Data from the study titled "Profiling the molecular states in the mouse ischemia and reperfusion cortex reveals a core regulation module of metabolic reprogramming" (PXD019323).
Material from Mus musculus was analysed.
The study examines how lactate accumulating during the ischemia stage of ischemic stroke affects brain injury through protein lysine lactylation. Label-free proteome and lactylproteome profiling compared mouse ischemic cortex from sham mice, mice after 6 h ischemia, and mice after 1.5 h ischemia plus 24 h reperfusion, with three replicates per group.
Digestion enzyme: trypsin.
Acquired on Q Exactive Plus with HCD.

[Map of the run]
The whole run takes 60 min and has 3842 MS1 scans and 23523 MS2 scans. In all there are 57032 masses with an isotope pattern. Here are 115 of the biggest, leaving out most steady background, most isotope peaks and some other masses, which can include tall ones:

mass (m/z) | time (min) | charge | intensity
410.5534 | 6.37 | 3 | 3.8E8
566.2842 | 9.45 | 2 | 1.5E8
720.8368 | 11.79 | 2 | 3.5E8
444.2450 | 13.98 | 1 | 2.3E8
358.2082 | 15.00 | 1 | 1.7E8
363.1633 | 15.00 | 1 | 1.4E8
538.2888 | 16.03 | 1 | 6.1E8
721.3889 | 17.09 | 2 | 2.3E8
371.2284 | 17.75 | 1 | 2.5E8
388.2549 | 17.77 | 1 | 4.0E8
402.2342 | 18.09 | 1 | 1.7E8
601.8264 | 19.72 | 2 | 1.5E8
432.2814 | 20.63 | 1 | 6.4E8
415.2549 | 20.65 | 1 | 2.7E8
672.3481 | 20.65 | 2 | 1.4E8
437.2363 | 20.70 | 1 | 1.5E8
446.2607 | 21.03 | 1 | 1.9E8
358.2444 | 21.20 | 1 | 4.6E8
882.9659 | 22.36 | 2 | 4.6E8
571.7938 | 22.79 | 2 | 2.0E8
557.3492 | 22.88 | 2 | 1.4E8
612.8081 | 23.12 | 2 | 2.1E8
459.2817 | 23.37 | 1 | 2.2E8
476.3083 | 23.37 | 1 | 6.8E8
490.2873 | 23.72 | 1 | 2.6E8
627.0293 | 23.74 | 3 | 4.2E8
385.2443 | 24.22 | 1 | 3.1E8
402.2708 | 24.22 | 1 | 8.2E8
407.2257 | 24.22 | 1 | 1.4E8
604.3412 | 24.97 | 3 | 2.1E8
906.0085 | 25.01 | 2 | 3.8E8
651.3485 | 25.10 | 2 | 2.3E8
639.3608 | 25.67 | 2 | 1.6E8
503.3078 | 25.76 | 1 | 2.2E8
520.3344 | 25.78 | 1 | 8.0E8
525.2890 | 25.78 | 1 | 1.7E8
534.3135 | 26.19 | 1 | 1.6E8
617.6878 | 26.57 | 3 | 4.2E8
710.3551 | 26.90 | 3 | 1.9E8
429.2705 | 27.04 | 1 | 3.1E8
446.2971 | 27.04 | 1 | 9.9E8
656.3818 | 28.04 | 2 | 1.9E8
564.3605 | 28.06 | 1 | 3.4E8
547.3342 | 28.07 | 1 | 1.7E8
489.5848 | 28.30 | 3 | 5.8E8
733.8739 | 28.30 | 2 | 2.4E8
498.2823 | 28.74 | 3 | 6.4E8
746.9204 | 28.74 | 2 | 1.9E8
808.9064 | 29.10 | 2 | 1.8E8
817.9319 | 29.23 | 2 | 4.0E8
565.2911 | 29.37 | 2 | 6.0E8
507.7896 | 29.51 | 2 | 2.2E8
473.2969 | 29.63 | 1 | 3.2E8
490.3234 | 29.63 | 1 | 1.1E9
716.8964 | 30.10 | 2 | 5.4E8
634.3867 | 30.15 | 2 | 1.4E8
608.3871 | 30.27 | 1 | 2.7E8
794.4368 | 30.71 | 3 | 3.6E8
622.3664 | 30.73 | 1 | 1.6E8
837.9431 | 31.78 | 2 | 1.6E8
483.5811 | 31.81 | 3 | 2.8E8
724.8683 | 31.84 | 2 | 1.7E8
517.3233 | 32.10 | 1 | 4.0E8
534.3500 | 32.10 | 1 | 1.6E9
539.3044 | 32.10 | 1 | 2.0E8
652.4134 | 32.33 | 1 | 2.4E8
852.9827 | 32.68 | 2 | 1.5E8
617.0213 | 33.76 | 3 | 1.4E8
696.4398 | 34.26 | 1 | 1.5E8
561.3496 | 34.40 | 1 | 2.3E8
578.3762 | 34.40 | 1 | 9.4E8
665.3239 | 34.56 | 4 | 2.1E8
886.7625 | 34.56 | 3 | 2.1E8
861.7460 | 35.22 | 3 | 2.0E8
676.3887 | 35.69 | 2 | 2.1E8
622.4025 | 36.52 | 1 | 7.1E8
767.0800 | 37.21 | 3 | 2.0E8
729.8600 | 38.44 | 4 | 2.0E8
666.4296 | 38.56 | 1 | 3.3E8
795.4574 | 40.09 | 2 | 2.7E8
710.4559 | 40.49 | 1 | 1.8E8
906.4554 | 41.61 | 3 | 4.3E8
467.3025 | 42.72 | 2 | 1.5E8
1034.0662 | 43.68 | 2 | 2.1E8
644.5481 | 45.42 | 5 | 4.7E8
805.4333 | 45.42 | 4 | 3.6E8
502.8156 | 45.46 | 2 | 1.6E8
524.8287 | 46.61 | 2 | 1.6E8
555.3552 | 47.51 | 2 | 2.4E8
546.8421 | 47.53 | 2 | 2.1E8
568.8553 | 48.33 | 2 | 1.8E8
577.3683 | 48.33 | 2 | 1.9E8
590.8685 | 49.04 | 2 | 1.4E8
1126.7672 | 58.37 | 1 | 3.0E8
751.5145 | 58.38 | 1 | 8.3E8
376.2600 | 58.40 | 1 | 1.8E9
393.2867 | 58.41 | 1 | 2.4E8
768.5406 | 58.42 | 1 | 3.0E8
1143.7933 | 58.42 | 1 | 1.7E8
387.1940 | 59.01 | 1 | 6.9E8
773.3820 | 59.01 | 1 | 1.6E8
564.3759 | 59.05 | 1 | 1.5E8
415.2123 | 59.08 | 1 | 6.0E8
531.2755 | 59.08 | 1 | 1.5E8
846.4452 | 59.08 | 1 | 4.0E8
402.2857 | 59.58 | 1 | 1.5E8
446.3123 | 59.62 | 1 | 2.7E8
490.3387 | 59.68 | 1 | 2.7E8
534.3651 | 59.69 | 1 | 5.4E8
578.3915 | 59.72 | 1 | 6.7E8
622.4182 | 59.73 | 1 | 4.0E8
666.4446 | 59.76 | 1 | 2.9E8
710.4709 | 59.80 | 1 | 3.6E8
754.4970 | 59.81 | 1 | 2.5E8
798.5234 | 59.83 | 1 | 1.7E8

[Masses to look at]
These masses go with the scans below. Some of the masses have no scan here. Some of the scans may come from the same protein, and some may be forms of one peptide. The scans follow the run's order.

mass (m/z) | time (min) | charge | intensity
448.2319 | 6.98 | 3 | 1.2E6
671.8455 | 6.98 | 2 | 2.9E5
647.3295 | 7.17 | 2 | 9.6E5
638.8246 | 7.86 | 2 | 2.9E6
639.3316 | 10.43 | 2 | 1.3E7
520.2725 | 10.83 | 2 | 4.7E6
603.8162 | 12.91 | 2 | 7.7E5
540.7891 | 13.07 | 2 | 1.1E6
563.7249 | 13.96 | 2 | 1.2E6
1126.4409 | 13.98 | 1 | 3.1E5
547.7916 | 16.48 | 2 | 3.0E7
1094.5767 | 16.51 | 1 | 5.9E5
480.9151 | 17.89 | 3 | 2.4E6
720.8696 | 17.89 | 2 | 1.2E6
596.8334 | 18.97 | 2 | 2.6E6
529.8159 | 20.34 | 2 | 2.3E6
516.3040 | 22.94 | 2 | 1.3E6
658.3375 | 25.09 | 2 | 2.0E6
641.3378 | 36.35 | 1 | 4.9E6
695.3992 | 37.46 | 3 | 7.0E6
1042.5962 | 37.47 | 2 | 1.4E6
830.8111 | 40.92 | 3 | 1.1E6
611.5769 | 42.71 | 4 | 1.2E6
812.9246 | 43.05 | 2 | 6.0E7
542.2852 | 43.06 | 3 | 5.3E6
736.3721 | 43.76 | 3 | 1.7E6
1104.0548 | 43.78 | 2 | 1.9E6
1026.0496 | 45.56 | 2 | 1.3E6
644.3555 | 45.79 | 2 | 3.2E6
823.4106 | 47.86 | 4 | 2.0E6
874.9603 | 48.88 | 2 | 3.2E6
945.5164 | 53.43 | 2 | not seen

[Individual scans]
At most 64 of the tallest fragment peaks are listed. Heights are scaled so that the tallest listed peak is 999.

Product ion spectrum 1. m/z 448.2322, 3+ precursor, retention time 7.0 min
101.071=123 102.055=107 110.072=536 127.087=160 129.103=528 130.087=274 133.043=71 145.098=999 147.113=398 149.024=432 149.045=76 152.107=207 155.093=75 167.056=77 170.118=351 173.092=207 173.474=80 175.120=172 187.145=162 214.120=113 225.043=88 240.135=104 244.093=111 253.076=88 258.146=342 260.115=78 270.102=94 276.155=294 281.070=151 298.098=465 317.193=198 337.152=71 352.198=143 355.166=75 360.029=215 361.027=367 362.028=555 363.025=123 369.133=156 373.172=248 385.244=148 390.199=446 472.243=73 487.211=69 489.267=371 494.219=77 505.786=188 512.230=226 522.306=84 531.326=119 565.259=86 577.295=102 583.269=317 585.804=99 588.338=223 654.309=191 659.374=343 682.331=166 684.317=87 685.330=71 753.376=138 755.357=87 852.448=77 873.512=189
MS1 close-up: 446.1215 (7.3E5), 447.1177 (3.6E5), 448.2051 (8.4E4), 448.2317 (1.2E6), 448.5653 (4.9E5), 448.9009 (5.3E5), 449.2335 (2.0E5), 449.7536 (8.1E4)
Putative peptide: TAC(cam)HK(hib)AVVNEK [0.90]
Source protein: Protein MON2 homolog (Mon2, Q80TL7)
Peak assignments: 102.055 (imm E), 110.072 (imm H), 129.103 (y1-H2O+), 130.087 (y1-NH3+), 133.043 (imm C(cam)), 145.098 (a2+), 147.113 (y1+), 173.092 (b2+), 214.120 (VN internal), 244.093 (NE internal), 258.146 (y2-H2O+), 270.102 (C(cam)H-CO internal), 276.155 (y2+), 298.098 (C(cam)H internal), 352.198 (HK(hib) internal), 369.133 (AC(cam)H internal), 373.172 (y3-NH3+), 385.244 (K(hib)AV internal), 390.199 (y3+), 472.243 (y4-NH3+), 489.267 (y4+), 505.786 (y8++), 512.230 (C(cam)HK(hib) internal), 522.306 (HK(hib)AV internal), 577.295 (y9-NH3++), 583.269 (AC(cam)HK(hib) internal), 585.804 (y9++), 588.338 (y5+), 659.374 (y6+), 684.317 (b5+), 755.357 (b6+), 873.512 (y7+)

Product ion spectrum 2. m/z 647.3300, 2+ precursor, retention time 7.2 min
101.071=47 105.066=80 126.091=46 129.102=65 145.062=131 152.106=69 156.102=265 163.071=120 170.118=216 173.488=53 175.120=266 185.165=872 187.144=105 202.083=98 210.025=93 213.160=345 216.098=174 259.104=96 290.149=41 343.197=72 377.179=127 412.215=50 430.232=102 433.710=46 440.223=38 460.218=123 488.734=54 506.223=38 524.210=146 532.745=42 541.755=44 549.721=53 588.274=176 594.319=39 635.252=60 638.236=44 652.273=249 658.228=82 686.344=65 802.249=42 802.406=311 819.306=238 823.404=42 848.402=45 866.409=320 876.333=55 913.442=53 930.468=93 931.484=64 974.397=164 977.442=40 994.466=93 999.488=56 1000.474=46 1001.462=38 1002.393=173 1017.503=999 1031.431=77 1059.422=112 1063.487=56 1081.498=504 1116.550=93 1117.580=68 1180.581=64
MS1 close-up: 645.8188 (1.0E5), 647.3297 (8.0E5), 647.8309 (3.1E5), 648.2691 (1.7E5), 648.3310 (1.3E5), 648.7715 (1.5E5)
Putative peptide: IVSQK(hib)QM(ox)SDR [0.90]
Source protein: Ras-related protein Rab-11A (Rab11a, P62492)
Peak assignments: 101.071 (imm Q), 175.120 (y1+), 185.165 (a2+), 213.160 (b2+), 290.149 (y2+), 377.179 (y3+), 430.232 (SQK(hib) internal), 433.710 (y6++), 460.218 (y4-CH4SO+), 488.734 (y7-H2O++), 524.210 (y4+), 532.745 (y8-NH3++), 588.274 (y5-CH4SO+), 635.252 (y5-NH3+), 652.273 (y5+), 802.406 (y6-CH4SO+), 848.402 (y6-H2O+), 866.409 (y6+), 930.468 (y7-CH4SO+), 977.442 (y7-NH3+), 994.466 (y7+), 1017.503 (y8-CH4SO+), 1063.487 (y8-H2O+), 1081.498 (y8+)

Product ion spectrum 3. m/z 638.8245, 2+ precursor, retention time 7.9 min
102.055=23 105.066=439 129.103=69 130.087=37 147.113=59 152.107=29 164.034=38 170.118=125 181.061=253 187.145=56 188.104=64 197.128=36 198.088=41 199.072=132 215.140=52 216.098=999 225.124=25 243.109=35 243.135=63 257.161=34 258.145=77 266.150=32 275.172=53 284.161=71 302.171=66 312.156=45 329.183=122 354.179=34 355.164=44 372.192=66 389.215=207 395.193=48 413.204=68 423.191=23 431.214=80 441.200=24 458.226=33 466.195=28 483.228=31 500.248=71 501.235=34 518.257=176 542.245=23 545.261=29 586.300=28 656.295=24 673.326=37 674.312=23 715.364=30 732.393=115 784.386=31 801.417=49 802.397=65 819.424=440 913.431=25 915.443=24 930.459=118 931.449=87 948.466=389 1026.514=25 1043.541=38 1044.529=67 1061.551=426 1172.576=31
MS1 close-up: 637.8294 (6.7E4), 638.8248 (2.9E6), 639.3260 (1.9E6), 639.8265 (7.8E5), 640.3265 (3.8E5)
Putative peptide: SQLESK(hib)ENQK [0.90]
Source protein: Cystatin-B (Cstb, Q62426)
Peak assignments: 102.055 (imm E), 129.103 (y1-H2O+), 130.087 (y1-NH3+), 147.113 (y1+), 188.104 (a2+), 198.088 (b2-H2O+), 199.072 (b2-NH3+), 215.140 (LE-CO internal), 216.098 (b2+), 225.124 (LE-H2O internal), 243.109 (NQ internal), 243.135 (LE internal), 257.161 (y2-H2O+), 258.145 (y2-NH3+), 275.172 (y2+), 284.161 (SK(hib)-H2O internal), 302.171 (SK(hib) internal), 312.156 (b3-NH3+), 329.183 (b3+), 372.192 (y3-NH3+), 389.215 (y3+), 413.204 (ESK(hib)-H2O internal), 431.214 (ESK(hib) internal), 441.200 (b4-NH3+), 458.226 (b4+), 500.248 (y4-H2O+), 501.235 (y4-NH3+), 518.257 (y4+), 545.261 (b5+), 586.300 (y9-H2O++), 715.364 (y5-NH3+), 732.393 (y5+), 801.417 (y6-H2O+), 802.397 (y6-NH3+), 819.424 (y6+), 930.459 (y7-H2O+), 948.466 (y7+), 1043.541 (y8-H2O+), 1044.529 (y8-NH3+), 1061.551 (y8+), 1172.576 (y9-NH3+)

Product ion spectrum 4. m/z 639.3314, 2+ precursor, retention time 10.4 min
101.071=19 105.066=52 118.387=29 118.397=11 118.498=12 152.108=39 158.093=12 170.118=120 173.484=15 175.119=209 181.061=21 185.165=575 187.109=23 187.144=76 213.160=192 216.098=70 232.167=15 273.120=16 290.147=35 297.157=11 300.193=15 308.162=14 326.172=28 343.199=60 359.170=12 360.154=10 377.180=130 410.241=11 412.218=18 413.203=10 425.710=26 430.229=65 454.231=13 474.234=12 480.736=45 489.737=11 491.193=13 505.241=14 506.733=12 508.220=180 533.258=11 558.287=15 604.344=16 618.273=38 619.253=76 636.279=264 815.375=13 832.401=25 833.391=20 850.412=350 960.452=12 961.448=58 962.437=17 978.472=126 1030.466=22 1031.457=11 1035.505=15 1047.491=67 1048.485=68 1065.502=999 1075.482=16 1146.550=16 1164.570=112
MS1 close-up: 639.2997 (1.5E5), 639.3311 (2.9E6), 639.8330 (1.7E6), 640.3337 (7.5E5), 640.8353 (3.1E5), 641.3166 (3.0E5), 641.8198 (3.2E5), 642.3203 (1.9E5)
Relative to scan 2, the neutral mass is about 16.00 Da lighter. Shared peaks include that scan's b2+, y1+, y2+ and y3+. Shifted by that mass, divided by the ion's charge: scan 2's y4+ to 508.220, y5+ to 636.279, y6+ to 850.412, y6++ to 425.710, y7+ to 978.472.
Putative peptide: IVSQK(hib)QMSDR [0.90]
Source protein: Ras-related protein Rab-11A (Rab11a, P62492)
Peak assignments: 101.071 (imm Q), 158.093 (y1-NH3+), 175.119 (y1+), 185.165 (a2+), 187.109 (VS internal), 213.160 (b2+), 216.098 (SQ internal), 273.120 (y2-NH3+), 290.147 (y2+), 300.193 (b3+), 343.199 (QK(hib) internal), 359.170 (y3-H2O+), 360.154 (y3-NH3+), 377.180 (y3+), 410.241 (b4-H2O+), 412.218 (SQK(hib)-H2O internal), 425.710 (y6++), 430.229 (SQK(hib) internal), 480.736 (y7-H2O++), 489.737 (y7++), 491.193 (y4-NH3+), 508.220 (y4+), 533.258 (y8++), 558.287 (SQK(hib)Q internal), 618.273 (y5-H2O+), 619.253 (y5-NH3+), 636.279 (y5+), 832.401 (y6-H2O+), 833.391 (y6-NH3+), 850.412 (y6+), 960.452 (y7-H2O+), 961.448 (y7-NH3+), 978.472 (y7+), 1047.491 (y8-H2O+), 1048.485 (y8-NH3+), 1065.502 (y8+), 1164.570 (y9+)

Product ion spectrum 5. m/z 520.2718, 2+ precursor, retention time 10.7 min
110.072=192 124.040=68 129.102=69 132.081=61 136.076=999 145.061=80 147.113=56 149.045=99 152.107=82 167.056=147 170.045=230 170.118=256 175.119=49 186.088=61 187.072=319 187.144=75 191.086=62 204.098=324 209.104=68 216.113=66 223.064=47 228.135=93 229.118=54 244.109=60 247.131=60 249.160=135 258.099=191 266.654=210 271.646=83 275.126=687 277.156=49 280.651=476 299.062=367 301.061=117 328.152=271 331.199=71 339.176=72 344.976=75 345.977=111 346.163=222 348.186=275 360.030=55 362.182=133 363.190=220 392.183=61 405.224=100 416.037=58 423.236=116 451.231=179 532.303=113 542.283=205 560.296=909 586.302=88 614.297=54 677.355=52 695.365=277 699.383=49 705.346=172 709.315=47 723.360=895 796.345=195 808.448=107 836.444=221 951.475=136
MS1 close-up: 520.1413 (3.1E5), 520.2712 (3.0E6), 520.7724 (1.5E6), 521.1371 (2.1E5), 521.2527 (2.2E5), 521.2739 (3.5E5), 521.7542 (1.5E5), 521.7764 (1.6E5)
Putative peptide: HHAK(hib)YLNA [0.90]
Source protein: S-formylglutathione hydrolase (Esd, Q9R0P3)
Peak assignments: 110.072 (imm H), 136.076 (imm Y), 186.088 (y2-H2O+), 187.072 (y2-NH3+), 204.098 (y2+), 209.104 (HA internal), 228.135 (LN internal), 247.131 (a2+), 249.160 (YL-CO internal), 271.646 (b4-H2O++), 275.126 (b2+), 277.156 (YL internal), 280.651 (b4++), 328.152 (b3-H2O+), 339.176 (y5-NH3++), 346.163 (b3+), 362.182 (b5++), 423.236 (HAK(hib) internal), 532.303 (a4+), 542.283 (b4-H2O+), 560.296 (b4+), 586.302 (HAK(hib)Y internal), 677.355 (y5-NH3+), 695.365 (a5+), 705.346 (b5-H2O+), 723.360 (b5+), 808.448 (a6+), 836.444 (b6+)

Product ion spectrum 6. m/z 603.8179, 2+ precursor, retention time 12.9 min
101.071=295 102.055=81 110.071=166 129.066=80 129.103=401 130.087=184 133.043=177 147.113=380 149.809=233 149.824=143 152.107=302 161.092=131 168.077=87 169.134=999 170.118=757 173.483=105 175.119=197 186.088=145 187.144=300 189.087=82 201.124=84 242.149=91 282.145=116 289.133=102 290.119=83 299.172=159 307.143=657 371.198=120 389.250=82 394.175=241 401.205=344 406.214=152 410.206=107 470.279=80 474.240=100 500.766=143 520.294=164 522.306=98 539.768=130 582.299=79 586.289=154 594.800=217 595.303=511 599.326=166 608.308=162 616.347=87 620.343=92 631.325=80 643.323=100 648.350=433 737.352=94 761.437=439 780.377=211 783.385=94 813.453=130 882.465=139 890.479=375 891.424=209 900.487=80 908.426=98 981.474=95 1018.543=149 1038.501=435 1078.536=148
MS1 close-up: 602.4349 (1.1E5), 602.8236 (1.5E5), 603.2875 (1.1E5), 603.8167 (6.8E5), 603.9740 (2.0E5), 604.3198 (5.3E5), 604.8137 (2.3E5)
Putative peptide: TSQEIQMK(hib)R [0.45]; else TSQELQMK(hib)R [0.45]
Leucine and isoleucine cannot be told apart here.
Source protein: Phosphatidylinositol 3-kinase regulatory subunit gamma (Pik3r3, Q64143) (or a close relative)
Peak assignments, assuming the first: 101.071 (imm Q), 102.055 (imm E), 161.092 (a2+), 175.119 (y1+), 189.087 (b2+), 389.250 (y2+), 474.240 (QMK(hib) internal), 500.766 (y7-H2O++), 520.294 (y3+), 594.800 (p-H2O++), 595.303 (p-NH3++), 631.325 (y4-NH3+), 648.350 (y4+), 761.437 (y5+), 890.479 (y6+), 1018.543 (y7+)

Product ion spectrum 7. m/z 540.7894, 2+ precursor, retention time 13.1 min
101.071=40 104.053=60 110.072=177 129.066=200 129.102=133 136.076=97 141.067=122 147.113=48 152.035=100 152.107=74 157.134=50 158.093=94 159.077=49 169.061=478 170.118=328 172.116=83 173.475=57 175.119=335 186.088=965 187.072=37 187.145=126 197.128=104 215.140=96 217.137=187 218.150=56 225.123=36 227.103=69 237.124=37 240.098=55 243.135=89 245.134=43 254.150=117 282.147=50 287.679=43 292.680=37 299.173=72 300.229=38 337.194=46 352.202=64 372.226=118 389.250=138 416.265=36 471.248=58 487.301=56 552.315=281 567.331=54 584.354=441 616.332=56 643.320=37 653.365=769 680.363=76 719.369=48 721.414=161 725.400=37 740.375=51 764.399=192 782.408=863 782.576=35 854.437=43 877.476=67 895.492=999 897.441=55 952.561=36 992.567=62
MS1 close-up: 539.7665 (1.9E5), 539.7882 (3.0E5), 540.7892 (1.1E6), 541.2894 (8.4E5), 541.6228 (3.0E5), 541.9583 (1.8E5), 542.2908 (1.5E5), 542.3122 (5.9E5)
Putative peptide: GQLETYK(hib)R [0.90]
Source protein: Protein Hook homolog 3 (Hook3, Q8BUK6)
Peak assignments: 101.071 (imm Q), 136.076 (imm Y), 158.093 (a2+), 169.061 (b2-NH3+), 175.119 (y1+), 186.088 (b2+), 215.140 (LE-CO internal), 225.123 (LE-H2O internal), 243.135 (LE internal), 282.147 (b3-NH3+), 299.173 (b3+), 372.226 (y2-NH3+), 389.250 (y2+), 552.315 (y3+), 653.365 (y4+), 764.399 (y5-H2O+), 782.408 (y5+), 877.476 (y6-H2O+), 895.492 (y6+)

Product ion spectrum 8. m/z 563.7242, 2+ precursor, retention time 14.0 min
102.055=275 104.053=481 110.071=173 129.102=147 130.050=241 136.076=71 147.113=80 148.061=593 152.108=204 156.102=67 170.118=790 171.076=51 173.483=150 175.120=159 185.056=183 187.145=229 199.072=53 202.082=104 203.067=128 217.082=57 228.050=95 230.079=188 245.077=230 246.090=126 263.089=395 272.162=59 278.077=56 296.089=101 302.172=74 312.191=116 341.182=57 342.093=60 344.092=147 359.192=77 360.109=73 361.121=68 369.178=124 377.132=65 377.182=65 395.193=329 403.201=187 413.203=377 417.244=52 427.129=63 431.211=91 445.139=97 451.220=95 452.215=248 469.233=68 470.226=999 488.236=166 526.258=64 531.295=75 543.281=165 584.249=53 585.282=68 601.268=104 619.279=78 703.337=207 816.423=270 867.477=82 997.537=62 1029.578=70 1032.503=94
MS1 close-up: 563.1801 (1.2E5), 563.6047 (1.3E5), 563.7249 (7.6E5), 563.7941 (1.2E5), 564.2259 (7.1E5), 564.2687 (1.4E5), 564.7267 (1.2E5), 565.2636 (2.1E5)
Putative peptide: ESK(hib)GMMNDE [0.90]
Source protein: Leukocyte surface antigen CD47 (Cd47, A0A2R8W6P0)
Peak assignments: 102.055 (a1+), 104.053 (imm M), 130.050 (y1-H2O+), 148.061 (y1+), 199.072 (b2-H2O+), 202.082 (ND-CO internal), 217.082 (b2+), 230.079 (ND internal), 245.077 (y2-H2O+), 246.090 (MN internal), 263.089 (y2+), 272.162 (K(hib)G internal), 302.172 (SK(hib) internal), 341.182 (SK(hib)G-H2O internal), 359.192 (SK(hib)G internal), 360.109 (y3-NH3+), 361.121 (MND internal), 377.132 (y3+), 403.201 (K(hib)GM internal), 413.203 (b3-H2O+), 431.211 (b3+), 470.226 (b4-H2O+), 488.236 (b4+), 601.268 (b5-H2O+), 619.279 (b5+)

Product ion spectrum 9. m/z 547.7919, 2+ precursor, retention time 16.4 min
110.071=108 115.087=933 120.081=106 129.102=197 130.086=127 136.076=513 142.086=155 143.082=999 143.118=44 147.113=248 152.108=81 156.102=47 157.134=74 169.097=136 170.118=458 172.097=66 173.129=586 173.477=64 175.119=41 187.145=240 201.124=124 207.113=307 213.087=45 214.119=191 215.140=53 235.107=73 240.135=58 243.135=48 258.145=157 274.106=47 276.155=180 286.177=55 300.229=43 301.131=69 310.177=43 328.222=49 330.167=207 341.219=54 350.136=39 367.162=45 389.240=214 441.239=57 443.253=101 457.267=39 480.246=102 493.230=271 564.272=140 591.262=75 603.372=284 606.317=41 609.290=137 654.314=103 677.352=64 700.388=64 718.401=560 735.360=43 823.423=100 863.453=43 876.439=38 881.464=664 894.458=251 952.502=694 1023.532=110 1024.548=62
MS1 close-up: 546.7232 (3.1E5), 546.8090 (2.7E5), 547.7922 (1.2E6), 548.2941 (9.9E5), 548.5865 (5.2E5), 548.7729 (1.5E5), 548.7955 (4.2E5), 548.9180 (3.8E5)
Putative peptide: AAAYDK(hib)LEK [0.90]
Source protein: Myosin-11 (Myh11, O08638)
Peak assignments: 115.087 (a2+), 129.102 (y1-H2O+), 130.086 (y1-NH3+), 136.076 (imm Y), 143.082 (b2+), 147.113 (y1+), 207.113 (AY-CO internal), 214.119 (b3+), 215.140 (LE-CO internal), 235.107 (AY internal), 243.135 (LE internal), 258.145 (y2-H2O+), 276.155 (y2+), 300.229 (K(hib)L-CO internal), 328.222 (K(hib)L internal), 330.167 (DK(hib) internal), 350.136 (AYD internal), 389.240 (y3+), 441.239 (y6++), 443.253 (DK(hib)L internal), 457.267 (K(hib)LE internal), 493.230 (YDK(hib) internal), 564.272 (AYDK(hib) internal), 603.372 (y4+), 606.317 (YDK(hib)L internal), 700.388 (y5-H2O+), 718.401 (y5+), 863.453 (y6-H2O+), 881.464 (y6+), 952.502 (y7+), 1023.532 (y8+)

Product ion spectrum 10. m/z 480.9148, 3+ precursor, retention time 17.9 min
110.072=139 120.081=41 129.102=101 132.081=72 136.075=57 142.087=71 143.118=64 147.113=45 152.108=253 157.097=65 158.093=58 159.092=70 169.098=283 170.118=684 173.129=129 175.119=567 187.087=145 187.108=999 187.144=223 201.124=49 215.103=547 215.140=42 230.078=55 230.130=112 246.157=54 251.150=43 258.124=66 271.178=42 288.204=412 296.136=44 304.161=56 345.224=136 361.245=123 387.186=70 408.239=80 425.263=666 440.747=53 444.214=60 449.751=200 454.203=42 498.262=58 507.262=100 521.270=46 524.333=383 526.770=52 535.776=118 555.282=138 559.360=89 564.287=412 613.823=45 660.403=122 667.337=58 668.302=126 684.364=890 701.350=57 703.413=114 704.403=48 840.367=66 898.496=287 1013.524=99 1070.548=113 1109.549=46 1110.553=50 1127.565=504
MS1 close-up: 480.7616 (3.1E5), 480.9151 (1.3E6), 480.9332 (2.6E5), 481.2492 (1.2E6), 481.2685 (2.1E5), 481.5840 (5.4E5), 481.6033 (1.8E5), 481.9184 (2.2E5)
Putative peptide: VDVGGDK(hib)C(cam)VHLR [0.90]
Source protein: Cystatin-B (Cstb, Q62426)
Peak assignments: 110.072 (imm H), 129.102 (VG-CO internal), 157.097 (VG internal), 158.093 (y1-NH3+), 175.119 (y1+), 187.108 (a2+), 215.103 (b2+), 230.078 (GGD internal), 251.150 (HL internal), 271.178 (y2-NH3+), 288.204 (y2+), 387.186 (GDK(hib) internal), 408.239 (y3-NH3+), 425.263 (y3+), 444.214 (GGDK(hib) internal), 449.751 (y6++), 498.262 (y7-H2O++), 507.262 (y7++), 524.333 (y4+), 526.770 (y8-H2O++), 535.776 (y8++), 555.282 (y9-H2O++), 564.287 (y9++), 613.823 (y10++), 667.337 (y5-NH3+), 684.364 (y5+), 898.496 (y6+), 1013.524 (y7+), 1070.548 (y8+), 1109.549 (y9-H2O+), 1110.553 (y9-H2O+ M+1), 1127.565 (y9+)

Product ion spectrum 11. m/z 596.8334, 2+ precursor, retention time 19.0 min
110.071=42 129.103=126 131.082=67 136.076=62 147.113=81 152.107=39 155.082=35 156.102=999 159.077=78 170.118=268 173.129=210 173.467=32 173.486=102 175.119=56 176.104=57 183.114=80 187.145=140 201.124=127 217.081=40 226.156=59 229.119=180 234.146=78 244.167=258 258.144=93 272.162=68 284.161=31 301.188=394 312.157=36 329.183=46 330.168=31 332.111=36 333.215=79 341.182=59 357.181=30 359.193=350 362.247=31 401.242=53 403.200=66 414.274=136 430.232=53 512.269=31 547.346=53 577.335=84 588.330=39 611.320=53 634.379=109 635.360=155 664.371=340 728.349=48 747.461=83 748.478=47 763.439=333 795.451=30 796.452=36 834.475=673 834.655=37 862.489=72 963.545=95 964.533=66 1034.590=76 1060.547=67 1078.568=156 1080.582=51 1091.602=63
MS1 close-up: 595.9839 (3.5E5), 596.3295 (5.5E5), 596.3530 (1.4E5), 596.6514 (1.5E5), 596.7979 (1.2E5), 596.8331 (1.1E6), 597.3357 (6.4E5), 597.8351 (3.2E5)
Putative peptide: TGK(lac)AVSYLGPK [0.90]
Source protein: Copper transport protein ATOX1 (Atox1, O08997)
Peak assignments: 129.103 (y1-H2O+), 131.082 (a2+), 136.076 (imm Y), 147.113 (y1+), 155.082 (GP internal), 159.077 (b2+), 226.156 (y2-H2O+), 244.167 (y2+), 258.144 (GK(lac) internal), 272.162 (K(lac)A internal), 284.161 (y3-NH3+), 301.188 (y3+), 329.183 (GK(lac)A internal), 341.182 (b3-H2O+), 359.193 (b3+), 414.274 (y4+), 430.232 (b4+), 512.269 (b5-NH3+), 577.335 (y5+), 588.330 (p-NH3++), 664.371 (y6+), 763.439 (y7+), 834.475 (y8+), 1034.590 (y9+), 1091.602 (y10+)

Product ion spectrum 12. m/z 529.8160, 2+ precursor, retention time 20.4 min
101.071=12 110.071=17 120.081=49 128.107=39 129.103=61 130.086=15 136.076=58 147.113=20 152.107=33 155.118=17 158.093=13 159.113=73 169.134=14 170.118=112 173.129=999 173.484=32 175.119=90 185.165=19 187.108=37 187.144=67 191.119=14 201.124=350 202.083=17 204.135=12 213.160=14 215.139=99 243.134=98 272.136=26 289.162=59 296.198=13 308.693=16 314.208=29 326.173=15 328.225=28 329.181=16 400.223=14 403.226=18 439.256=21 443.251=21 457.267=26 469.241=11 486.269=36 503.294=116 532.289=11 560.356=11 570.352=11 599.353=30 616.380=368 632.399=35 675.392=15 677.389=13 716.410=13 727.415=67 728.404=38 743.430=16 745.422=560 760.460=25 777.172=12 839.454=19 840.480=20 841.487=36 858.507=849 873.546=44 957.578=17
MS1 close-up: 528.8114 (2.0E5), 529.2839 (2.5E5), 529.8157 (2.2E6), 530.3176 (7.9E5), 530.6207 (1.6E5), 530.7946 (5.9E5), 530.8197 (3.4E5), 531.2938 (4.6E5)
Putative peptide: TVIELK(hib)NR [0.90]
Source protein: Leukocyte surface antigen CD47 (Cd47, A0A2R8W6P0)
Peak assignments: 158.093 (y1-NH3+), 173.129 (a2+), 175.119 (y1+), 185.165 (VI-CO internal), 201.124 (b2+), 213.160 (VI internal), 215.139 (IE-CO internal), 243.134 (IE internal), 272.136 (y2-NH3+), 289.162 (y2+), 296.198 (b3-H2O+), 308.693 (y4++), 314.208 (b3+), 328.225 (LK(hib) internal), 329.181 (K(hib)N internal), 439.256 (ELK(hib)-H2O internal), 443.251 (b4+), 457.267 (ELK(hib) internal), 486.269 (y3-NH3+), 503.294 (y3+), 570.352 (IELK(hib) internal), 599.353 (y4-NH3+), 616.380 (y4+), 727.415 (y5-H2O+), 745.422 (y5+), 841.487 (y6-NH3+), 858.507 (y6+), 957.578 (y7+)

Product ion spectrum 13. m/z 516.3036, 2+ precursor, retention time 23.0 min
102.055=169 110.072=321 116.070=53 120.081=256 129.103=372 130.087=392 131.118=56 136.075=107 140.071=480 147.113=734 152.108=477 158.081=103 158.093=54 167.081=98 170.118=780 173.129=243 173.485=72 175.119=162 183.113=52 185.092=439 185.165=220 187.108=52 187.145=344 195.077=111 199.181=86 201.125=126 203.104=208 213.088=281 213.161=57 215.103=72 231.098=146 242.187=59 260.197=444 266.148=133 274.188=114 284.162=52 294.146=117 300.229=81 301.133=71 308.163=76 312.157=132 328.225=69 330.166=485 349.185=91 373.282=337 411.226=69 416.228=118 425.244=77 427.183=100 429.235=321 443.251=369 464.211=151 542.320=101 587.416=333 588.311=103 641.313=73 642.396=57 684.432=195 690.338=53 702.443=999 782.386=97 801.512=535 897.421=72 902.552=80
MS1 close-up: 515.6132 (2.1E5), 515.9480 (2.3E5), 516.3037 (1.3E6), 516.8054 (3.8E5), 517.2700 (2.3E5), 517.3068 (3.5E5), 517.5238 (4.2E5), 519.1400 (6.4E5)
Putative peptide: ETVDK(hib)LLK [0.90]
Source protein: Gamma-aminobutyric acid receptor subunit beta-3 (Gabrb3, P63080)
Peak assignments: 102.055 (a1+), 129.103 (y1-H2O+), 130.087 (y1-NH3+), 147.113 (y1+), 173.129 (TV-CO internal), 183.113 (TV-H2O internal), 187.108 (VD-CO internal), 201.125 (TV internal), 203.104 (a2+), 213.088 (b2-H2O+), 215.103 (VD internal), 231.098 (b2+), 242.187 (y2-H2O+), 260.197 (y2+), 300.229 (K(hib)L-CO internal), 312.157 (b3-H2O+), 328.225 (K(hib)L internal), 330.166 (b3+), 373.282 (y3+), 427.183 (b4-H2O+), 429.235 (VDK(hib) internal), 443.251 (b7++), 542.320 (VDK(hib)L internal), 587.416 (y4+), 641.313 (b5-H2O+), 684.432 (y5-H2O+), 702.443 (y5+), 801.512 (y6+), 902.552 (y7+)

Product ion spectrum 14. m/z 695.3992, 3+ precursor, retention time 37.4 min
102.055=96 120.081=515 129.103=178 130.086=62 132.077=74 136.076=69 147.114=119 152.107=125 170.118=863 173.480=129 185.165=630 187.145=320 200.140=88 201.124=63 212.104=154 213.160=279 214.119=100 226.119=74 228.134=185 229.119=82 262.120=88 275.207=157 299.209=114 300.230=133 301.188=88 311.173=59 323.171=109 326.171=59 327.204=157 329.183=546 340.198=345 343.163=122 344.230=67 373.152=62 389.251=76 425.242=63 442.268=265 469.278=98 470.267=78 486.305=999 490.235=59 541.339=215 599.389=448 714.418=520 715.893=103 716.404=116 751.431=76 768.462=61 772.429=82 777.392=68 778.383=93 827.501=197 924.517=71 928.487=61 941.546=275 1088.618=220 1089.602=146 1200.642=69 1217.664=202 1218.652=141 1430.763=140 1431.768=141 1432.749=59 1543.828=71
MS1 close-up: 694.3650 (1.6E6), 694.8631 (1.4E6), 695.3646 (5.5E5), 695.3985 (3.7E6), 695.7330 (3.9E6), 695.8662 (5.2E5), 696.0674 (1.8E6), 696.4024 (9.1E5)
Putative peptide: VLNK(hib)LGGVEFNIDLPNKK [0.90]
Source protein: Copper transport protein ATOX1 (Atox1, O08997)
Peak assignments: 102.055 (imm E), 120.081 (imm F), 129.103 (y1-H2O+), 130.086 (y1-NH3+), 147.114 (y1+), 185.165 (a2+), 200.140 (LN-CO internal), 201.124 (VE-CO internal), 212.104 (PN internal), 213.160 (b2+), 214.119 (GGV internal), 228.134 (LN internal), 229.119 (VE internal), 262.120 (FN internal), 275.207 (y2+), 299.209 (a3+), 301.188 (NK(hib)-CO internal), 326.171 (DLP internal), 327.204 (b3+), 329.183 (NK(hib) internal), 340.198 (PNK internal), 343.163 (NID internal), 389.251 (y3+), 442.268 (LNK(hib) internal), 469.278 (y4-NH3+), 486.305 (y4+), 490.235 (VEFN internal), 541.339 (b4+), 599.389 (y5+), 714.418 (y6+), 715.893 (y13++), 751.431 (b7-NH3+), 768.462 (b7+), 772.429 (y14++), 827.501 (y7+), 924.517 (y8-NH3+), 941.546 (y8+), 1088.618 (y9+), 1200.642 (y10-NH3+), 1217.664 (y10+), 1430.763 (y13+), 1431.768 (y13+ M+1)

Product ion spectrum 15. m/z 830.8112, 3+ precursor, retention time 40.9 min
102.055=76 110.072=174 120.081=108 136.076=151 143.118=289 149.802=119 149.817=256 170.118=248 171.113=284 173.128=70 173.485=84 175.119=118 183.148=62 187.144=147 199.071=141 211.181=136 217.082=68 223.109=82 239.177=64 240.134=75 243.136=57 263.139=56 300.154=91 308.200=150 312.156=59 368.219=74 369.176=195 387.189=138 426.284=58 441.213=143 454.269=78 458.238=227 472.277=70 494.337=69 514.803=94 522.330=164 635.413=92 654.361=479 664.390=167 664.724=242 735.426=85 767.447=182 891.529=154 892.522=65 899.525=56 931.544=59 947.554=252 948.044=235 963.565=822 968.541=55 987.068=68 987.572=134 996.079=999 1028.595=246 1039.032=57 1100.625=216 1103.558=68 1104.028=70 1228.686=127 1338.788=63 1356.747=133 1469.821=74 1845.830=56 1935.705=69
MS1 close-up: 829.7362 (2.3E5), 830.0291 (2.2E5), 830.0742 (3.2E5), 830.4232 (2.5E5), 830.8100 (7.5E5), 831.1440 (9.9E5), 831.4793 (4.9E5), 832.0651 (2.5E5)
Putative peptide: GLESLPPLK(hib)LQQHPVLPVPGER [0.90]
Source protein: Methionine--tRNA ligase, cytoplasmic (Mars1, Q68FL6)
Peak assignments: 102.055 (imm E), 110.072 (imm H), 143.118 (a2+), 171.113 (b2+), 175.119 (y1+), 199.071 (ES-H2O internal), 217.082 (ES internal), 243.136 (LE internal), 300.154 (b3+), 308.200 (LPP internal), 369.176 (b4-H2O+), 387.189 (b4+), 441.213 (y4-NH3+), 458.238 (y4+), 522.330 (PPLK(hib) internal), 635.413 (PPLK(hib)L internal), 654.361 (y6+), 735.426 (y13++), 767.447 (y7+), 947.554 (y16++), 963.565 (y9+), 987.068 (y17-H2O++), 987.572 (y17-NH3++), 996.079 (y17++), 1100.625 (y10+), 1228.686 (y11+), 1356.747 (y12+), 1469.821 (y13+)

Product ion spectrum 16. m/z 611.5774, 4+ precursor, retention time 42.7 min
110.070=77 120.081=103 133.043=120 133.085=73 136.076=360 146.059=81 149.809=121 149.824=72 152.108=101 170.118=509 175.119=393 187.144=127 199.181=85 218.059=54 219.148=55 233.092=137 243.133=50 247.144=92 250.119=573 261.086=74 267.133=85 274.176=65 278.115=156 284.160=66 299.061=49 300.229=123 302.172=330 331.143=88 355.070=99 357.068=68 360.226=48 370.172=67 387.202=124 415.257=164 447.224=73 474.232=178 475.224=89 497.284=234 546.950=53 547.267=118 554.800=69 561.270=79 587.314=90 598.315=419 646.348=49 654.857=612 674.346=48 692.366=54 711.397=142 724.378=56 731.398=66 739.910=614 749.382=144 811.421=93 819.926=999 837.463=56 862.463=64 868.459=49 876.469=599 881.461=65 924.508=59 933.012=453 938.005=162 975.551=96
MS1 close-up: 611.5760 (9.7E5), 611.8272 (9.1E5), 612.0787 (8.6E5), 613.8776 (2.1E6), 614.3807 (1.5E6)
Putative peptide: NYSK(hib)LLC(cam)GLLSDRLHISPDR [0.90]
Source protein: Macrophage migration inhibitory factor (Mif, P34884)
Peak assignments: 110.070 (imm H), 133.043 (imm C(cam)), 136.076 (imm Y), 175.119 (y1+), 218.059 (C(cam)G internal), 250.119 (a2+), 261.086 (b2-NH3+), 274.176 (SK(hib)-CO internal), 278.115 (b2+), 284.160 (SK(hib)-H2O internal), 302.172 (SK(hib) internal), 331.143 (LC(cam)G internal), 370.172 (y3-NH3+), 387.202 (y3+), 415.257 (SK(hib)L internal), 474.232 (y4+), 497.284 (y8++), 546.950 (y14+++), 554.800 (y9++), 561.270 (b4-H2O+), 587.314 (y5+), 598.315 (y10++), 646.348 (y11-NH3++), 654.857 (y11++), 674.346 (b5-H2O+), 692.366 (b5+), 711.397 (y12++), 724.378 (y6+), 731.398 (y13-NH3++), 739.910 (y13++), 811.421 (y14-NH3++), 819.926 (y14++), 837.463 (y7+), 876.469 (y15++), 924.508 (y16-NH3++), 933.012 (y16++), 975.551 (y8-H2O+)

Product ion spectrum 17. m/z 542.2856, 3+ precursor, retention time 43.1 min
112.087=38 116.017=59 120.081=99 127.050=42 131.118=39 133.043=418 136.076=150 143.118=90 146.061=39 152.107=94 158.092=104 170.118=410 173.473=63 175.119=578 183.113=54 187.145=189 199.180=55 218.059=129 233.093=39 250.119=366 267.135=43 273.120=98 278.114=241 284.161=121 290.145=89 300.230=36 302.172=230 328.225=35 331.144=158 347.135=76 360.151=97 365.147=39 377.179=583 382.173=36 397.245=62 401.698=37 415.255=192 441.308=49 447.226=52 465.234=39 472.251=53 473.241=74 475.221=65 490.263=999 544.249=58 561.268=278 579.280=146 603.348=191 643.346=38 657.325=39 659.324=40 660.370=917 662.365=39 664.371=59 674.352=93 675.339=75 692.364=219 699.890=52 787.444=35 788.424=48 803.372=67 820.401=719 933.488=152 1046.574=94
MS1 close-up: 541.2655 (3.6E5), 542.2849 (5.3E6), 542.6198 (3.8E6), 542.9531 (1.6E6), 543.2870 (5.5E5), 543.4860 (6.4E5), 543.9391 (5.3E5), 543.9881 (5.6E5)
Relative to scan 16, the neutral mass is about 818.45 Da lighter. Shared peaks include scan 16's b2+, b5+ and y1+.
Putative peptide: NYSK(hib)LLC(cam)GLLSDR [0.90]
Source protein: Macrophage migration inhibitory factor (Mif, P34884)
Peak assignments: 112.087 (imm R-NH3), 133.043 (imm C(cam)), 136.076 (imm Y), 158.092 (y1-NH3+), 175.119 (y1+), 218.059 (C(cam)G internal), 250.119 (a2+), 273.120 (y2-NH3+), 278.114 (b2+), 284.161 (SK(hib)-H2O internal), 290.145 (y2+), 300.230 (K(hib)L-CO internal), 302.172 (SK(hib) internal), 328.225 (K(hib)L internal), 331.144 (LC(cam)G internal), 347.135 (b3-H2O+), 360.151 (y3-NH3+), 365.147 (b3+), 377.179 (y3+), 397.245 (SK(hib)L-H2O internal), 401.698 (y7-H2O++), 415.255 (SK(hib)L internal), 441.308 (K(hib)LL internal), 447.226 (YSK(hib)-H2O internal), 465.234 (YSK(hib) internal), 472.251 (y4-H2O+), 473.241 (y4-NH3+), 490.263 (y4+), 561.268 (b4-H2O+), 579.280 (b4+), 603.348 (y5+), 643.346 (y6-NH3+), 660.370 (y6+), 664.371 (a5+), 674.352 (b5-H2O+), 675.339 (b5-NH3+), 692.364 (b5+), 787.444 (b6-H2O+), 788.424 (b6-NH3+), 803.372 (y7-NH3+), 820.401 (y7+), 933.488 (y8+), 1046.574 (y9+)

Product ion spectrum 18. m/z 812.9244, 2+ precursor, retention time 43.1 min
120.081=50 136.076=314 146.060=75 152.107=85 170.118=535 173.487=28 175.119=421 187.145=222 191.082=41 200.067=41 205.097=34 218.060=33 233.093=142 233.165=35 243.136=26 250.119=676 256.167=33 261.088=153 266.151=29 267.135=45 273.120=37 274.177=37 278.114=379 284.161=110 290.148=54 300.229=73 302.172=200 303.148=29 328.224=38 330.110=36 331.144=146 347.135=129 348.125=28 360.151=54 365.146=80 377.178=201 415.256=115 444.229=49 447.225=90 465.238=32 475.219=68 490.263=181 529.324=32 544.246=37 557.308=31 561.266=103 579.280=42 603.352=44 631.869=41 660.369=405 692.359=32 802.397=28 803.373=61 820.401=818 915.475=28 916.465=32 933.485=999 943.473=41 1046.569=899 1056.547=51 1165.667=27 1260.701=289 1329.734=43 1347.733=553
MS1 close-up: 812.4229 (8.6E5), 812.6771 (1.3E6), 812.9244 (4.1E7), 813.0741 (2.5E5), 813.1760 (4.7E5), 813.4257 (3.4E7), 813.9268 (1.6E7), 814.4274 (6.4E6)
The same neutral mass as scan 17, in a different charge state and at about the same time. The peaks in common include scan 17's y2+, y3+, y4+, y5+, y6+, y7+, y8+ and y9+.
Putative peptide: NYSK(hib)LLC(cam)GLLSDR [0.90]
Source protein: Macrophage migration inhibitory factor (Mif, P34884)
Peak assignments: 136.076 (imm Y), 175.119 (y1+), 218.060 (C(cam)G internal), 250.119 (a2+), 261.088 (b2-NH3+), 273.120 (y2-NH3+), 274.177 (SK(hib)-CO internal), 278.114 (b2+), 284.161 (SK(hib)-H2O internal), 290.148 (y2+), 300.229 (K(hib)L-CO internal), 302.172 (SK(hib) internal), 328.224 (K(hib)L internal), 331.144 (LC(cam)G internal), 347.135 (b3-H2O+), 360.151 (y3-NH3+), 365.146 (b3+), 377.178 (y3+), 415.256 (SK(hib)L internal), 444.229 (LLC(cam)G internal), 447.225 (YSK(hib)-H2O internal), 465.238 (YSK(hib) internal), 490.263 (y4+), 561.266 (b4-H2O+), 579.280 (b4+), 603.352 (y5+), 660.369 (y6+), 692.359 (b5+), 802.397 (y7-H2O+), 803.373 (y7-NH3+), 820.401 (y7+), 915.475 (y8-H2O+), 916.465 (y8-NH3+), 933.485 (y8+), 1046.569 (y9+), 1260.701 (y10+), 1329.734 (y11-H2O+), 1347.733 (y11+)

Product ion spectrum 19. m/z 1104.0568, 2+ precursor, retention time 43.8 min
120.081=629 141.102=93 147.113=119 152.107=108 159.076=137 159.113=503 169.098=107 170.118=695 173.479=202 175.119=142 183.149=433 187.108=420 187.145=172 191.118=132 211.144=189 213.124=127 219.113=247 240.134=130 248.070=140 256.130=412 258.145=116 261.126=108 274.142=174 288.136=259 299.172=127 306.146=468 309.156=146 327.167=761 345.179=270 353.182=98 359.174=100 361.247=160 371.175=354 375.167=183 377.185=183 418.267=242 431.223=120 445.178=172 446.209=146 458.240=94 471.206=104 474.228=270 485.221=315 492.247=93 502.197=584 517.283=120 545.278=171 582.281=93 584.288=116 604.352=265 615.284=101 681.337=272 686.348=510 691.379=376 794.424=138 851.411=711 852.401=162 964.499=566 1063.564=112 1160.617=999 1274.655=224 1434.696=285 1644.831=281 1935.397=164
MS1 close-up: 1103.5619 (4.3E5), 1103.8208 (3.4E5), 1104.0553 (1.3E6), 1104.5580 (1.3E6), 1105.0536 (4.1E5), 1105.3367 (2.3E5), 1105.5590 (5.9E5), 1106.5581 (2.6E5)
Putative peptide: SVSAFAPIC(cam)NPVLC(cam)SWGK(hib)K [0.90]
Source protein: S-formylglutathione hydrolase (Esd, Q9R0P3)
Peak assignments: 120.081 (imm F), 147.113 (y1+), 159.076 (SA internal), 159.113 (a2+), 169.098 (b2-H2O+), 183.149 (PI-CO internal), 187.108 (b2+), 191.118 (AF-CO internal), 211.144 (PI internal), 219.113 (AF internal), 240.134 (VSA-H2O internal), 248.070 (C(cam)S internal), 256.130 (b3-H2O+), 258.145 (VSA internal), 274.142 (b3+), 288.136 (SAF-H2O internal), 306.146 (SAF internal), 327.167 (b4-H2O+), 345.179 (b4+), 361.247 (y2+), 371.175 (PIC(cam) internal), 377.185 (SAFA internal), 418.267 (y3+), 458.240 (WGK(hib) internal), 471.206 (C(cam)NPV internal), 485.221 (PIC(cam)N internal), 492.247 (b5+), 545.278 (b6-H2O+), 604.352 (y4+), 681.337 (PIC(cam)NPV internal), 691.379 (y5+), 851.411 (y6+), 964.499 (y7+), 1063.564 (y8+), 1160.617 (y9+), 1274.655 (y10+), 1434.696 (y11+), 1644.831 (y13+)

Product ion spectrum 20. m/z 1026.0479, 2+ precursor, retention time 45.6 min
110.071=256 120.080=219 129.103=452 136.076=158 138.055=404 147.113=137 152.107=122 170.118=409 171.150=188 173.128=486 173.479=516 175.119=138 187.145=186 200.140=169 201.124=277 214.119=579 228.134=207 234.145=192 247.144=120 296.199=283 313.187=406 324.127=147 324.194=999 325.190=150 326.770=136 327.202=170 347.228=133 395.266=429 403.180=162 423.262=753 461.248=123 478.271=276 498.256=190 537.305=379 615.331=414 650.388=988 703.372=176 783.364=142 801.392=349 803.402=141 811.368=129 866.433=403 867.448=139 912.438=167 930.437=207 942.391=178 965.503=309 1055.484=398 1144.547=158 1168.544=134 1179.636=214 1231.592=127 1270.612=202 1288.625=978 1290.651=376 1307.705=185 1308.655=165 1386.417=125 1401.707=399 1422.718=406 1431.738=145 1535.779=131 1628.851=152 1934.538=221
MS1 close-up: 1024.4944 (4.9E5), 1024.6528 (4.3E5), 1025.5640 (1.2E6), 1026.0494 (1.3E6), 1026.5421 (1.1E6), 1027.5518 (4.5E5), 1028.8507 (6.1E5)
Putative peptide: TVSDLIDQK(hib)VYELQASR [0.90]
Source protein: Eukaryotic translation initiation factor 3 subunit L (Eif3l, Q8QZY1)
Peak assignments: 136.076 (imm Y), 173.128 (a2+), 175.119 (y1+), 201.124 (b2+), 313.187 (LQA internal), 403.180 (b4+), 461.248 (y4+), 498.256 (b5-H2O+), 703.372 (y6+), 866.433 (y7+), 965.503 (y8+), 1179.636 (y9+), 1290.651 (y10-NH3+), 1307.705 (y10+), 1422.718 (y11+), 1535.779 (y12+)

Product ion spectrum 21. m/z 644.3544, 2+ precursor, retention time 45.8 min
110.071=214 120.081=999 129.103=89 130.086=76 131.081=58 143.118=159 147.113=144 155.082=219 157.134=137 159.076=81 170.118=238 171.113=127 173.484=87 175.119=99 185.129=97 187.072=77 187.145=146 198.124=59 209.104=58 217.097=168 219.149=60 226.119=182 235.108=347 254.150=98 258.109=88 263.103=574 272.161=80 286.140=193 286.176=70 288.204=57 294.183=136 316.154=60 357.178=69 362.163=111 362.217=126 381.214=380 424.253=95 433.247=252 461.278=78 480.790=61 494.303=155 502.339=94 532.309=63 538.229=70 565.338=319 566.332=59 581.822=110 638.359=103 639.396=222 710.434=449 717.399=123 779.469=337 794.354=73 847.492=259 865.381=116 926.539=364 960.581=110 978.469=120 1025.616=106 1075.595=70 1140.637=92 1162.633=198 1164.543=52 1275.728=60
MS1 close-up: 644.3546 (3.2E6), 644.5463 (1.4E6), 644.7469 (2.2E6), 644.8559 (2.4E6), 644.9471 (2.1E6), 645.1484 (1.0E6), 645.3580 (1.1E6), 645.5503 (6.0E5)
Putative peptide: FDVFK(hib)AISFK [0.90]
Source protein: Cystatin-B (Cstb, Q62426)
Peak assignments: 120.081 (imm F), 129.103 (y1-H2O+), 130.086 (y1-NH3+), 147.113 (y1+), 235.108 (a2+), 254.150 (AIS-H2O internal), 263.103 (b2+), 272.161 (AIS internal), 294.183 (y2+), 381.214 (y3+), 433.247 (FK(hib)A internal), 461.278 (VFK(hib) internal), 494.303 (y4+), 565.338 (y5+), 779.469 (y6+), 926.539 (y7+), 1025.616 (y8+), 1140.637 (y9+)

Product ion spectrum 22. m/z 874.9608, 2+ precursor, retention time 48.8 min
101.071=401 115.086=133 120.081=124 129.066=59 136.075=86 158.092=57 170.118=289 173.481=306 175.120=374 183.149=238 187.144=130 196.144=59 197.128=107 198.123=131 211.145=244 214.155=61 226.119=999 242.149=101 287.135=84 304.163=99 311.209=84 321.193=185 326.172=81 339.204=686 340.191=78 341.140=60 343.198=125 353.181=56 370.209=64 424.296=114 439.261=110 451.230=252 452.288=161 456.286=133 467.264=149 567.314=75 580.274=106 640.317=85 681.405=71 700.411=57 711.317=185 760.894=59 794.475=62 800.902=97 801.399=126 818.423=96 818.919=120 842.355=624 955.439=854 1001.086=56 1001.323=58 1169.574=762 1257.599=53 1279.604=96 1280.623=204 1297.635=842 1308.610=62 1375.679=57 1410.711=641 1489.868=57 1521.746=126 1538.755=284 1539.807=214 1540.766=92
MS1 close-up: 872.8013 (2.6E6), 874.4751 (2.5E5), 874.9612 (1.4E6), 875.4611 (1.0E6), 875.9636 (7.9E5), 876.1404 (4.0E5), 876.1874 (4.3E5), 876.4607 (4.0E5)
Putative peptide: LPQIQK(hib)IMMEFER [0.90]
Source protein: Charged multivesicular body protein 2a (Chmp2a, Q9DB34)
Peak assignments: 101.071 (imm Q), 120.081 (imm F), 158.092 (y1-NH3+), 175.120 (y1+), 183.149 (a2+), 198.123 (PQ-CO internal), 211.145 (b2+), 214.155 (QI-CO internal), 226.119 (PQ internal), 242.149 (QI internal), 287.135 (y2-NH3+), 304.163 (y2+), 311.209 (a3+), 321.193 (b3-H2O+), 339.204 (b3+), 343.198 (QK(hib) internal), 370.209 (QIQ internal), 424.296 (a4+), 451.230 (y3+), 452.288 (b4+), 456.286 (IQK(hib) internal), 467.264 (PQIQ internal), 580.274 (y4+), 640.317 (y9-H2O++), 711.317 (y5+), 760.894 (y11-H2O++), 794.475 (b6+), 818.423 (y12++), 818.919 (y12++ M+1), 842.355 (y6+), 955.439 (y7+), 1169.574 (y8+), 1297.635 (y9+), 1410.711 (y10+), 1521.746 (y11-NH3+)

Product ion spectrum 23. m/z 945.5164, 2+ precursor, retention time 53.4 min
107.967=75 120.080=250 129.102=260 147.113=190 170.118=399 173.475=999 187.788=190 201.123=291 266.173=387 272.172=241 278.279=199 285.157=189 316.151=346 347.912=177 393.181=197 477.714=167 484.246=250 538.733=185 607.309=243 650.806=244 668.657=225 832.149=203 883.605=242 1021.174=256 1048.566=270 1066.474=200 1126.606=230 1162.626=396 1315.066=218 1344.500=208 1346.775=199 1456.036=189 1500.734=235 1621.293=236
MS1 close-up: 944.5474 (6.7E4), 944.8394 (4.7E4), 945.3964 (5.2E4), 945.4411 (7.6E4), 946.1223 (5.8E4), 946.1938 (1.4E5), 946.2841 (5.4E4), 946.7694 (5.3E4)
Putative peptide: ISVSDLINGIASLK(hib)MDK [0.40]
Source protein: Leukocyte surface antigen CD47 (Cd47, A0A2R8W6P0), if the peptide is right
Peak assignments: 129.102 (y1-H2O+), 147.113 (y1+), 201.123 (b2+), 285.157 (ING internal), 316.151 (SDL internal), 393.181 (y3+), 484.246 (b5-H2O+), 607.309 (y4+), 1048.566 (y9+), 1162.626 (y10+)

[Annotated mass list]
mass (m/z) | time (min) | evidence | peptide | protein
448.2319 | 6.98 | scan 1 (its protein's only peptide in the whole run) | TAC(cam)HK(hib)AVVNEK | Mon2 (rests on one peptide)
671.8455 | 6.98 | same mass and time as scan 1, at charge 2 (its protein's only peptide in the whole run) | TAC(cam)HK(hib)AVVNEK | Mon2 (rests on one peptide)
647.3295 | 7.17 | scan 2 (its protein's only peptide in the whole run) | IVSQK(hib)QM(ox)SDR | Rab11a (rests on one peptide)
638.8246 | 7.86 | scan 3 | SQLESK(hib)ENQK | Cstb
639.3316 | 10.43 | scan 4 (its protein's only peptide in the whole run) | IVSQK(hib)QMSDR | Rab11a (rests on one peptide)
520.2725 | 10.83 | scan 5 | HHAK(hib)YLNA | Esd
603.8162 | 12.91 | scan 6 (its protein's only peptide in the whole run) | TSQEIQMK(hib)R (I or L uncertain) | Pik3r3 (or a close relative) (rests on one peptide)
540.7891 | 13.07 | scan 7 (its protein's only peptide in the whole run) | GQLETYK(hib)R | Hook3 (rests on one peptide)
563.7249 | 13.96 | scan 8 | ESK(hib)GMMNDE | Cd47
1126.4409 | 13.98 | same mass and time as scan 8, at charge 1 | ESK(hib)GMMNDE | Cd47
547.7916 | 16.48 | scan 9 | AAAYDK(hib)LEK | Myh11
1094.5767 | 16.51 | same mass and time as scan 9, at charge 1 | AAAYDK(hib)LEK | Myh11
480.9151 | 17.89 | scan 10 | VDVGGDK(hib)C(cam)VHLR | Cstb
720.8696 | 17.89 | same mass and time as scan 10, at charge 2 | VDVGGDK(hib)C(cam)VHLR | Cstb
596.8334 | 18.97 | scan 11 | TGK(lac)AVSYLGPK | Atox1
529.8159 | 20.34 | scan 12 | TVIELK(hib)NR | Cd47
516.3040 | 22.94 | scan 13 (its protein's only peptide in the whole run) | ETVDK(hib)LLK | Gabrb3 (rests on one peptide)
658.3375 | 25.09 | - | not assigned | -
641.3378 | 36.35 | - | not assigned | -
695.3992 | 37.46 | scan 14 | VLNK(hib)LGGVEFNIDLPNKK | Atox1
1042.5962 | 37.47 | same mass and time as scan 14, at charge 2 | VLNK(hib)LGGVEFNIDLPNKK | Atox1
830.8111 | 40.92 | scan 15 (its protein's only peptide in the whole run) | GLESLPPLK(hib)LQQHPVLPVPGER | Mars1 (rests on one peptide)
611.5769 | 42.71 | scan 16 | NYSK(hib)LLC(cam)GLLSDRLHISPDR | Mif
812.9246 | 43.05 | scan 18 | NYSK(hib)LLC(cam)GLLSDR | Mif
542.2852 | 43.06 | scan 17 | NYSK(hib)LLC(cam)GLLSDR | Mif
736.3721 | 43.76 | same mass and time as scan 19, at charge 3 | SVSAFAPIC(cam)NPVLC(cam)SWGK(hib)K | Esd
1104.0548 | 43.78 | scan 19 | SVSAFAPIC(cam)NPVLC(cam)SWGK(hib)K | Esd
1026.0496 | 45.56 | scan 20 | TVSDLIDQK(hib)VYELQASR | Eif3l
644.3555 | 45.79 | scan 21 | FDVFK(hib)AISFK | Cstb
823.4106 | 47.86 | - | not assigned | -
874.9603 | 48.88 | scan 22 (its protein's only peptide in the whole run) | LPQIQK(hib)IMMEFER | Chmp2a (rests on one peptide)
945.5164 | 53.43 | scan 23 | ISVSDLINGIASLK(hib)MDK (only a guess) | Cd47, if the peptide is right

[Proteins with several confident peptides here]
- Scans 3, 10 and 21: 3 peptides of Cystatin-B (Cstb, Q62426). These scans cover residues 25-44 and 57-68 of its 98 residues.
- Scans 5 and 19: 2 peptides of S-formylglutathione hydrolase (Esd, Q9R0P3). These scans cover residues 168-186 and 275-282 of its 282 residues.
- Scans 8 and 12: 2 peptides of Leukocyte surface antigen CD47 (Cd47, A0A2R8W6P0). These scans cover residues 123-130 and 334-342 of its 342 residues. Scan 23 may belong here too.
- Scans 11 and 14: 2 peptides of Copper transport protein ATOX1 (Atox1, O08997). These scans cover residues 22-39 and 58-68 of its 68 residues.
- Scans 16, 17 and 18: 2 peptides of Macrophage migration inhibitory factor (Mif, P34884). These scans cover residues 75-94 of its 115 residues.